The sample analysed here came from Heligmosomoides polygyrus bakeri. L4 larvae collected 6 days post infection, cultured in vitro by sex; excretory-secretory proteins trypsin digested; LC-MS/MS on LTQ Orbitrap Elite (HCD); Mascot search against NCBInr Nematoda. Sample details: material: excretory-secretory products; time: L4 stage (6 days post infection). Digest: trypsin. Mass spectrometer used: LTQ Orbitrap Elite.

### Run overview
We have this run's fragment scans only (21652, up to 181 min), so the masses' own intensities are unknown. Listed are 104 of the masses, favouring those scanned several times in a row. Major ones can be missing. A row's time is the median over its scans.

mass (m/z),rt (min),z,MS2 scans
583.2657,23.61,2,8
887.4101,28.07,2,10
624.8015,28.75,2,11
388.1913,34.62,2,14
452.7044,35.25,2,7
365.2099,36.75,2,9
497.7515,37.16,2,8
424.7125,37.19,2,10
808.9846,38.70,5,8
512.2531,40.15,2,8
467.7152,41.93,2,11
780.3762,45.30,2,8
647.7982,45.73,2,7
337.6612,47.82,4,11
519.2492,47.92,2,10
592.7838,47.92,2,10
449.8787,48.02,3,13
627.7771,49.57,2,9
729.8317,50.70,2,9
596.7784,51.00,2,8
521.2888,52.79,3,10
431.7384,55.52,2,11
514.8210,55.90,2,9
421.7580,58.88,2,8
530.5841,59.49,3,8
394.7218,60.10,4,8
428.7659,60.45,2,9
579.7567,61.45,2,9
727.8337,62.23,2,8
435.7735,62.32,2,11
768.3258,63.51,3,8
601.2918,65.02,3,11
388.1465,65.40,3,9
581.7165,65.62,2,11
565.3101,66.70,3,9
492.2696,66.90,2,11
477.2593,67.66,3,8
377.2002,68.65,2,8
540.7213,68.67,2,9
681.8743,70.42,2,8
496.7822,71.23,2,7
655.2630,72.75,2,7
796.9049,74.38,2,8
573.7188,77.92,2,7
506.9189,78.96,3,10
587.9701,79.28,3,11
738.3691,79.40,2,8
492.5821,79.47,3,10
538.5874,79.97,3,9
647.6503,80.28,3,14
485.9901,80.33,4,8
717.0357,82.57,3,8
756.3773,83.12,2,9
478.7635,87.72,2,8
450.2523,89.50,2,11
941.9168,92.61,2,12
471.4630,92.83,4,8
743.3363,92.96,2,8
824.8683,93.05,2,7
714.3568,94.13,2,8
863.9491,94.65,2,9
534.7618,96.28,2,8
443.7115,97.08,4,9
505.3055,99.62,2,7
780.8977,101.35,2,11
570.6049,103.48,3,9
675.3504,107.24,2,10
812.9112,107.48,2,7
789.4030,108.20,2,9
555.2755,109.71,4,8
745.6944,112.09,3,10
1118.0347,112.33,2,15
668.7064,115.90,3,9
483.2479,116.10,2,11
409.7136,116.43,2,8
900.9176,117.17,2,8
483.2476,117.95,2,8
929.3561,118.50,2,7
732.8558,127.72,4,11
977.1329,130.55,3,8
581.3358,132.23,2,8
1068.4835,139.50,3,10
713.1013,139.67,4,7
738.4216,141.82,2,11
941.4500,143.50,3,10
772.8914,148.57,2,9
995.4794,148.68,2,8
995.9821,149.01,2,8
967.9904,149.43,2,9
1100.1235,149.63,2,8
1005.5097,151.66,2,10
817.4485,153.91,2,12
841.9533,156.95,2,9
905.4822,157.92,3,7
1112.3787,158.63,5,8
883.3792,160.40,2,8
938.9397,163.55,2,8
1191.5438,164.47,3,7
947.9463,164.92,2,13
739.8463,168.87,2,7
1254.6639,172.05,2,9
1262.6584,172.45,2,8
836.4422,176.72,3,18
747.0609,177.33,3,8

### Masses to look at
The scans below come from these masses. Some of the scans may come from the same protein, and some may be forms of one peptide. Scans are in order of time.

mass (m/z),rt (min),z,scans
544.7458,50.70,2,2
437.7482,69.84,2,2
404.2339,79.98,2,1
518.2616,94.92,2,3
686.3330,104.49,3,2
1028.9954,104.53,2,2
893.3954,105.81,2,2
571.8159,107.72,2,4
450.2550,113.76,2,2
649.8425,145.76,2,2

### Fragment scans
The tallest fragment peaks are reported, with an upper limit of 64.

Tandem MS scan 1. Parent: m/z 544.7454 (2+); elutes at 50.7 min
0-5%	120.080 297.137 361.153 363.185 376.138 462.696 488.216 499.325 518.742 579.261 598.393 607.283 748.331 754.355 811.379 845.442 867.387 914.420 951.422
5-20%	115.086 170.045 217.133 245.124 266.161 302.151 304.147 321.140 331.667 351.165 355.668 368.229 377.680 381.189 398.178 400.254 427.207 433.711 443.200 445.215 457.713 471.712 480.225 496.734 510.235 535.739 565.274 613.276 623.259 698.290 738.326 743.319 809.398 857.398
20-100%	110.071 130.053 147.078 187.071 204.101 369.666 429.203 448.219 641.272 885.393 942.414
Peaks accounted for:
- 204.10: y2
- 147.08: y1
- 641.27: b5
- 187.07: y2-17
- 448.22: y4
- 885.39: b7
- 369.67: b6(2+)
- 110.07: Imm-H
- 942.41: b8
- 443.20: b7(2+)
- 510.24: b4
- 266.16: b2
- 351.17: y3
- 857.40: a7
- 471.71: b8(2+)
- 302.15: PFG internal
- 535.74: precursor-18(2+)
- 738.33: b6
- 623.26: b5-18
- 613.28: a5
- 381.19: b3
- 321.14: b5(2+)
- 867.39: b7-18
- 579.26: y5
- 914.42: a8
- 120.08: Imm-F
- 951.42: y8
- 361.15: b6-17(2+)
Peptide matches: {"HKDEMPFGQ": "confident"}

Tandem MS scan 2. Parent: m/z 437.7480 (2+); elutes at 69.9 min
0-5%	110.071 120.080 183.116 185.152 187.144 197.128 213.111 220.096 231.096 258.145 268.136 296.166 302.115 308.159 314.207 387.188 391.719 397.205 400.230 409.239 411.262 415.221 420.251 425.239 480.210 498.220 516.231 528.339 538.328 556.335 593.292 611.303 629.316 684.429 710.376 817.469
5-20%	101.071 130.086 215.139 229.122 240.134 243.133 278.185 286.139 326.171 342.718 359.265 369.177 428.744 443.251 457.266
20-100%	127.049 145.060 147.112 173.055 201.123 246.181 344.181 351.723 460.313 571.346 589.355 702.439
Peaks accounted for:
- 589.36: y5
- 702.44: y6
- 460.31: y4
- 173.06: b2
- 147.11: y1
- 246.18: y2
- 145.06: a2
- 571.35: y5-18
- 344.18: LET internal
- 351.72: y6(2+)
- 215.14: TL internal
- 243.13: LE internal
- 326.17: LET-18 internal
- 130.09: y1-17
- 359.27: y3
- 286.14: b3
- 428.74: precursor-18(2+)
- 457.27: LETL internal
- 342.72: y6-18(2+)
- 443.25: ETLV internal
- 684.43: y6-18
- 314.21: TLV internal
- 498.22: b5-18
- 611.30: b6-18
- 187.14: TL-28 internal
- 258.15: a3
- 231.10: ET internal
- 516.23: b5
- 629.32: b6
- 197.13: TL-18 internal
- 409.24: y7(2+)
- 710.38: b7-18
- 817.47: y7
- 400.23: y7-18(2+)
Peptide matches: {"GDLETLVK": "confident"}

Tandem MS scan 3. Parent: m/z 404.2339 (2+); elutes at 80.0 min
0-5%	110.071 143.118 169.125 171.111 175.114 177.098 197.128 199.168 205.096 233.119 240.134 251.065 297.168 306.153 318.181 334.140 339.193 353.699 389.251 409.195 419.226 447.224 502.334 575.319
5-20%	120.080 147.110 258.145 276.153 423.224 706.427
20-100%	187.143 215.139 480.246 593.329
Peaks accounted for:
- 187.14: a2
- 593.33: y5
- 215.14: b2
- 480.25: y4
- 120.08: Imm-F
- 276.15: y2
- 258.15: y2-18
- 423.22: y3
- 318.18: LGF internal
- 447.22: LGFE internal
- 205.10: GF internal
- 334.14: GFE internal
- 575.32: y5-18
- 197.13: b2-18
- 297.17: y5(2+)
Peptide matches: {"TLLGFEK": "confident"}

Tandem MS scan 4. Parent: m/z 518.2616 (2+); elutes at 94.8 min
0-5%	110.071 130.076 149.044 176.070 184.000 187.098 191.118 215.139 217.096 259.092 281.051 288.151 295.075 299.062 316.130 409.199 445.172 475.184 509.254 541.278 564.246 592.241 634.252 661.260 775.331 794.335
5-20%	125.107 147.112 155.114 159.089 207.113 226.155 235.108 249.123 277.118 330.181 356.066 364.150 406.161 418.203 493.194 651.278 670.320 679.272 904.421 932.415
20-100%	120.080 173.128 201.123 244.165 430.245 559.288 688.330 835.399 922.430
Peaks accounted for:
- 922.43: y7
- 244.17: y2
- 835.40: y6
- 173.13: a2
- 120.08: Imm-F
- 201.12: b2
- 688.33: y5
- 559.29: y4
- 430.25: y3
- 406.16: FEE internal
- 418.20: y6(2+)
- 493.19: SFEE internal
- 207.11: SF-28 internal
- 235.11: SF internal
- 277.12: FE internal
- 249.12: FE-28 internal
- 226.16: y2-18
- 904.42: y7-18
- 147.11: y1
- 159.09: Imm-W
- 330.18: b3-18
- 670.32: y5-18
- 364.15: SFE internal
- 592.24: FEEW internal
- 259.09: EE internal
- 541.28: y4-18
- 445.17: EEW internal
- 316.13: EW internal
- 409.20: y6-18(2+)
- 217.10: SF-18 internal
- 509.25: precursor-18(2+)
Peptide matches: {"LSFEEWPK": "confident"}

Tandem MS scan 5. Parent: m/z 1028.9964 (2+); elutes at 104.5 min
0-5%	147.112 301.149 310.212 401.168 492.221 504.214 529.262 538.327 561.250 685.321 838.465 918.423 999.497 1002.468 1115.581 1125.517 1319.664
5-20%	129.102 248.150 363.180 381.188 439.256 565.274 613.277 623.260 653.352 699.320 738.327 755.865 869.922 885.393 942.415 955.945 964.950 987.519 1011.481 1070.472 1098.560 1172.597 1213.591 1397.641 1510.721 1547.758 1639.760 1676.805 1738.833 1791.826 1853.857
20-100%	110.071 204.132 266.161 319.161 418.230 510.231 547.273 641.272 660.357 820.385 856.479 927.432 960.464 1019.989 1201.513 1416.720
Relative to scan 1, the neutral mass is about 968.50 Da heavier. Shared peaks include that scan's b2, b3, b4, b5, b6, b7 and b8. Moved by the same mass, divided by the ion's charge: scan 1's b7(2+) to 927.43 (b16(2+) here), b8(2+) to 955.95 (b17(2+) here), y1 to 1115.58 (y10 here), y2 to 1172.60 (y11 here), y3 to 1319.66 (y12 here).
Peaks accounted for:
- 641.27: b5
- 1416.72: y13
- 1019.99: precursor-18(2+)
- 856.48: y8
- 266.16: b2
- 1201.51: b10
- 927.43: b16(2+)
- 960.46: y17(2+)
- 319.16: y3
- 204.13: y2
- 418.23: y4
- 820.39: b14(2+)
- 547.27: y5
- 110.07: Imm-H
- 660.36: y6
- 510.23: b4
- 129.10: y1-18
- 987.52: y9
- 1791.83: y16
- 1070.47: b9
- 381.19: b3
- 1397.64: b12
- 869.92: b15(2+)
- 1172.60: y11
- 885.39: b7
- 755.87: b13(2+)
- 248.15: b2-18
- 1639.76: b14
- 1510.72: b13
- 699.32: b12(2+)
- 1547.76: y14
- 363.18: b3-18
- 955.95: b17(2+)
- 613.28: a5
- 1738.83: b15
- 653.35: PVLEVD internal
- 942.42: b8
- 623.26: b5-18
- 1676.81: y15
- 1098.56: y10-17
- 1853.86: b16
- 738.33: b6
- 439.26: PVLE internal
- 838.47: y8-18
- 529.26: y5-18
- 1319.66: y12
- 504.21: KDEM internal
- 1115.58: y10
- 310.21: PVL internal
- 561.25: PFGQM internal
- 147.11: y1
- 538.33: PVLEV internal
- 492.22: b4-18
- 918.42: b16-18(2+)
- 301.15: y3-18
- 401.17: EVDG internal
Peptide matches: {"HKDEMPFGQMPVLEVDGK": "confident"}

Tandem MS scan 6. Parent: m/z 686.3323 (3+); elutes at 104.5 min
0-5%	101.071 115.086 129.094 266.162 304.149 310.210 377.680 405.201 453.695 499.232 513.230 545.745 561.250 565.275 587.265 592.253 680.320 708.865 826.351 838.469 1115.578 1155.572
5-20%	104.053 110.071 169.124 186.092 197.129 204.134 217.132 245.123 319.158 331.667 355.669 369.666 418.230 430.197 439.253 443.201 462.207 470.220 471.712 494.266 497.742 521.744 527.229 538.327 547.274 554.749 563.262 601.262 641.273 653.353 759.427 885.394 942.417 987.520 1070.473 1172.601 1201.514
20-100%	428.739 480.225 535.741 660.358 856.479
The same neutral mass as scan 5, in a different charge state and at about the same time. Recurring here: scan 5's y3, y4, y5, y6, y8, y9, y10 and y11.
Peaks accounted for:
- 856.48: y8
- 535.74: b9(2+)
- 428.74: y8(2+)
- 660.36: y6
- 641.27: b5
- 1070.47: b9
- 601.26: b10(2+)
- 987.52: y9
- 527.23: b9-17(2+)
- 443.20: b7(2+)
- 204.13: y2
- 547.27: y5
- 1201.51: b10
- 369.67: b6(2+)
- 439.25: PVLE internal
- 104.05: Imm-M
- 418.23: y4
- 759.43: y7
- 653.35: PVLEVD internal
- 197.13: PV internal
- 494.27: y9(2+)
- 942.42: b8
- 1172.60: y11
- 471.71: b8(2+)
- 319.16: y3
- 885.39: b7
- 110.07: Imm-H
- 538.33: PVLEV internal
- 708.87: y13(2+)
- 310.21: PVL internal
- 592.25: b10-18(2+)
- 838.47: y8-18
- 101.07: Imm-Q
- 266.16: b2
- 561.25: PFGQM internal
- 1115.58: y10
- 1155.57: y11-17
Peptide matches: {"HKDEMPFGQMPVLEVDGK": "confident"}

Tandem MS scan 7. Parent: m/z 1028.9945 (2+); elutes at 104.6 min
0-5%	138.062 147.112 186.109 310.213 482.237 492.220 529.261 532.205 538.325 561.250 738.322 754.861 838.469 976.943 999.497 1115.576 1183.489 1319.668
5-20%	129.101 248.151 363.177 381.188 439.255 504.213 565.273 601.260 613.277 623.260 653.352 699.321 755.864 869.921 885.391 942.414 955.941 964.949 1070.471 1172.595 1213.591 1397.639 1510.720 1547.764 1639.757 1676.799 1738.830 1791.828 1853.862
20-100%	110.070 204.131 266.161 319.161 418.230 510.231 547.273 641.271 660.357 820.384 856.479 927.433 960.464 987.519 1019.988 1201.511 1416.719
Same neutral mass as scan 6, in a different charge state and at about the same time. Shared peaks include scan 6's y3, y4, y5, y6, y8, y9, y10 and y11.
Peaks accounted for:
- 641.27: b5
- 1416.72: y13
- 1019.99: precursor-18(2+)
- 856.48: y8
- 266.16: b2
- 1201.51: b10
- 927.43: b16(2+)
- 960.46: y17(2+)
- 319.16: y3
- 418.23: y4
- 204.13: y2
- 820.38: b14(2+)
- 510.23: b4
- 547.27: y5
- 110.07: Imm-H
- 660.36: y6
- 987.52: y9
- 129.10: y1-18
- 1070.47: b9
- 1791.83: y16
- 381.19: b3
- 1397.64: b12
- 869.92: b15(2+)
- 1172.60: y11
- 1510.72: b13
- 885.39: b7
- 248.15: b2-18
- 755.86: b13(2+)
- 1639.76: b14
- 699.32: b12(2+)
- 1547.76: y14
- 955.94: b17(2+)
- 363.18: b3-18
- 653.35: PVLEVD internal
- 1738.83: b15
- 613.28: a5
- 942.41: b8
- 623.26: b5-18
- 1853.86: b16
- 601.26: b10(2+)
- 1676.80: y15
- 439.26: PVLE internal
- 504.21: KDEM internal
- 1319.67: y12
- 738.32: b6
- 1115.58: y10
- 838.47: y8-18
- 529.26: y5-18
- 561.25: PFGQM internal
- 147.11: y1
- 538.33: PVLEV internal
- 492.22: b4-18
- 310.21: PVL internal
- 482.24: a4
Peptide matches: {"HKDEMPFGQMPVLEVDGK": "confident"}

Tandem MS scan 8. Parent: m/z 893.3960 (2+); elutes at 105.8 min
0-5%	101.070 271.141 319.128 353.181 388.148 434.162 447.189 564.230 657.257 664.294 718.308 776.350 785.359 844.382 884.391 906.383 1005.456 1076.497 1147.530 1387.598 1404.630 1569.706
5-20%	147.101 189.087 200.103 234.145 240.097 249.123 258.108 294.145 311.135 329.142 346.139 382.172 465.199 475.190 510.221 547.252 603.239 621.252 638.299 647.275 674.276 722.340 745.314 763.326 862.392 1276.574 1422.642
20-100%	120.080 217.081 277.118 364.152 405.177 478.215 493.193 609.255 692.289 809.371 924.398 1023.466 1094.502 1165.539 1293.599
Peaks accounted for:
- 1094.50: y10
- 1165.54: y11
- 217.08: b2
- 924.40: y8
- 1023.47: y9
- 364.15: b3
- 277.12: EF internal
- 120.08: Imm-F
- 609.26: y5
- 1293.60: y12
- 405.18: FEQ internal
- 493.19: b4
- 809.37: y7
- 478.22: y4
- 692.29: b6
- 189.09: a2
- 1276.57: y12-17
- 234.15: y2
- 1422.64: y13
- 763.33: b7
- 249.12: EF-28 internal
- 674.28: b6-18
- 621.25: b5
- 638.30: y12-18(2+)
- 258.11: EQ internal
- 722.34: y6
- 465.20: a4
- 745.31: b7-18
- 603.24: b5-18
- 240.10: EQ-18 internal
- 862.39: b8
- 200.10: QA internal
- 346.14: b3-18
- 101.07: Imm-Q
- 1569.71: y14
- 776.35: y14-18(2+)
- 1404.63: y13-18
- 271.14: QAA internal
- 664.29: a6
- 447.19: DSIM internal
- 906.38: y8-18
- 1076.50: y10-18
- 785.36: y14(2+)
- 1147.53: y11-18
- 884.39: precursor-18(2+)
- 844.38: b8-18
- 1005.46: y9-18
Peptide matches: {"SEFEQAAVDSIMDESK": "confident"}

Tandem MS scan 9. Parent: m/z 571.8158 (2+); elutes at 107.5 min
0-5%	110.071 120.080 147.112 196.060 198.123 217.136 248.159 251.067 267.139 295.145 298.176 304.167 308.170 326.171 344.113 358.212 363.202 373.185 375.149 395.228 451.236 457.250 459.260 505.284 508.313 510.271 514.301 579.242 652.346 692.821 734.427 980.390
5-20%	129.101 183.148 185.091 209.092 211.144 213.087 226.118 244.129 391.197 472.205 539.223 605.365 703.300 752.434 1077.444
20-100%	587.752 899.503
Peaks accounted for:
- 899.50: y7
- 605.37: y5
- 129.10: y1-18
- 752.43: y6
- 226.12: b2-18
- 244.13: b2
- 391.20: b3
- 248.16: y2
- 395.23: y3
- 373.19: b3-18
- 514.30: y8(2+)
- 120.08: Imm-F
- 147.11: y1
- 358.21: FPL internal
- 459.26: PLFT internal
- 734.43: y6-18
- 363.20: a3
- 508.31: y4
Peptide matches: {"DKFFPLFTK": "confident"}

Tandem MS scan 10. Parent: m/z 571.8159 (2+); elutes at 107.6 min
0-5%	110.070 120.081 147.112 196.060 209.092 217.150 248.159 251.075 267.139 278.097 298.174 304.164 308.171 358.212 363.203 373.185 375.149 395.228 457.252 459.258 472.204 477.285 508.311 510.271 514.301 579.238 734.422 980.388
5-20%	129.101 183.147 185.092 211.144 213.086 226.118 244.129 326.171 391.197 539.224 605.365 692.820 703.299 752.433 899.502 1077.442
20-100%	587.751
Same precursor as scan 9 and at about the same time. Recurring here: scan 9's y1, y2, y3, y4, y5, y6, y7 and y8(2+).
Peaks accounted for:
- 129.10: y1-18
- 899.50: y7
- 605.37: y5
- 752.43: y6
- 226.12: b2-18
- 244.13: b2
- 391.20: b3
- 395.23: y3
- 514.30: y8(2+)
- 248.16: y2
- 373.19: b3-18
- 120.08: Imm-F
- 147.11: y1
- 358.21: FPL internal
- 363.20: a3
- 734.42: y6-18
- 508.31: y4
- 459.26: PLFT internal
Peptide matches: {"DKFFPLFTK": "confident"}

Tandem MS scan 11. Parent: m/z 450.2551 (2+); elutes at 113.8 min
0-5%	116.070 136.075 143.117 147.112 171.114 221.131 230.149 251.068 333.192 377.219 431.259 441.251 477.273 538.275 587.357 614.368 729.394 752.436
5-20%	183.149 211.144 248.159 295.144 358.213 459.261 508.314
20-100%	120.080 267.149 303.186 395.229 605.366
Relative to scan 9, this peptide measures about 243.12 Da lighter. Shared peaks include scan 9's y1, y2, y3, y4, y5 and y6.
Peaks accounted for:
- 120.08: Imm-F
- 605.37: y5
- 267.15: a2
- 303.19: y5(2+)
- 395.23: y3
- 211.14: PL internal
- 358.21: FPL internal
- 248.16: y2
- 183.15: PL-28 internal
- 508.31: y4
- 295.14: b2
- 459.26: PLFT internal
- 587.36: y5-18
- 147.11: y1
- 752.44: y6
- 441.25: precursor-18(2+)
- 377.22: y3-18
- 230.15: y2-18
Peptide matches: {"FFPLFTK": "confident"}

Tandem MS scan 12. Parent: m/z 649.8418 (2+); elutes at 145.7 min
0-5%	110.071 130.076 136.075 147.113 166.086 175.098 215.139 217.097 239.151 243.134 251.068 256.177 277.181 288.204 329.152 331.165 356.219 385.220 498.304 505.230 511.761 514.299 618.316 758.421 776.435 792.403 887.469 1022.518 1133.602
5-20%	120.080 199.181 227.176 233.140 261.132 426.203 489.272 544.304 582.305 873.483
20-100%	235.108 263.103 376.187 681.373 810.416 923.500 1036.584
Peaks accounted for:
- 923.50: y7
- 263.10: b2
- 810.42: y6
- 235.11: a2
- 681.37: y5
- 376.19: b3
- 1036.58: y8
- 582.31: y4
- 199.18: LL-28 internal
- 873.48: b7
- 426.20: y3
- 120.08: Imm-F
- 227.18: LL internal
- 489.27: b4
- 166.09: y1
- 385.22: EVR internal
- 498.30: LEVR internal
- 792.40: y6-18
- 243.13: LE internal
- 618.32: b5
- 329.15: y2
- 136.08: Imm-Y
- 356.22: LLE internal
- 1133.60: b9
- 256.18: VR internal
- 215.14: LE-28 internal
Peptide matches: {"DFLLEVRPYF": "confident"}

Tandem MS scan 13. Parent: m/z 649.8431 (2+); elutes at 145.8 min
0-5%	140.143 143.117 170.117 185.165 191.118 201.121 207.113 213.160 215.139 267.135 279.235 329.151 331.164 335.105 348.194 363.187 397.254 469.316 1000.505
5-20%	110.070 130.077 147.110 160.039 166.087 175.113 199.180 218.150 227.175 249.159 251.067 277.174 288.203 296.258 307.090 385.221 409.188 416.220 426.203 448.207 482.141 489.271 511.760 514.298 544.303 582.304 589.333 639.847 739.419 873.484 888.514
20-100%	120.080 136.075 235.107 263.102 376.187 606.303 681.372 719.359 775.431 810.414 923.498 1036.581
Same precursor as scan 12 and at about the same time. The peaks in common include scan 12's y1, y2, y3, y4, y5, y6, y7 and y8.
Peaks accounted for:
- 923.50: y7
- 263.10: b2
- 810.41: y6
- 235.11: a2
- 1036.58: y8
- 681.37: y5
- 376.19: b3
- 136.08: Imm-Y
- 120.08: Imm-F
- 199.18: LL-28 internal
- 582.30: y4
- 873.48: b7
- 426.20: y3
- 227.18: LL internal
- 489.27: b4
- 385.22: EVR internal
- 166.09: y1
- 348.19: a3
- 329.15: y2
Peptide matches: {"DFLLEVRPYF": "confident"}

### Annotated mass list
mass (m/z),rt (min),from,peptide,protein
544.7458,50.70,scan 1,HKDEMPFGQ,GST N-terminal domain-containing protein (A0A183GCB3)
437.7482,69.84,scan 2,GDLETLVK,GST N-terminal domain-containing protein (A0A183GCB3)
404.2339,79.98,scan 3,TLLGFEK,GST N-terminal domain-containing protein (A0A183GCB3)
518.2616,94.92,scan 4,LSFEEWPK,GST N-terminal domain-containing protein (A0A183GCB3)
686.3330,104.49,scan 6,HKDEMPFGQMPVLEVDGK,GST N-terminal domain-containing protein (A0A183GCB3)
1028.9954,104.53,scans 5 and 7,HKDEMPFGQMPVLEVDGK,GST N-terminal domain-containing protein (A0A183GCB3)
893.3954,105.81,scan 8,SEFEQAAVDSIMDESK,GST N-terminal domain-containing protein (A0A183GCB3)
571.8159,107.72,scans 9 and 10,DKFFPLFTK,GST N-terminal domain-containing protein (A0A183GCB3)
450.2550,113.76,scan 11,FFPLFTK,GST N-terminal domain-containing protein (A0A183GCB3)
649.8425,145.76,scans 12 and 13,DFLLEVRPYF,GST N-terminal domain-containing protein (A0A183GCB3)

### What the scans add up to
- Scans 1, 2, 3, 4, 5, 6, 7, 8, 9, 10, 11, 12 and 13: 9 peptides of GST N-terminal domain-containing protein (HPBE_LOCUS19798, A0A183GCB3). These scans cover residues 39-64, 86-111, 113-127 and 135-143 of its 184 residues.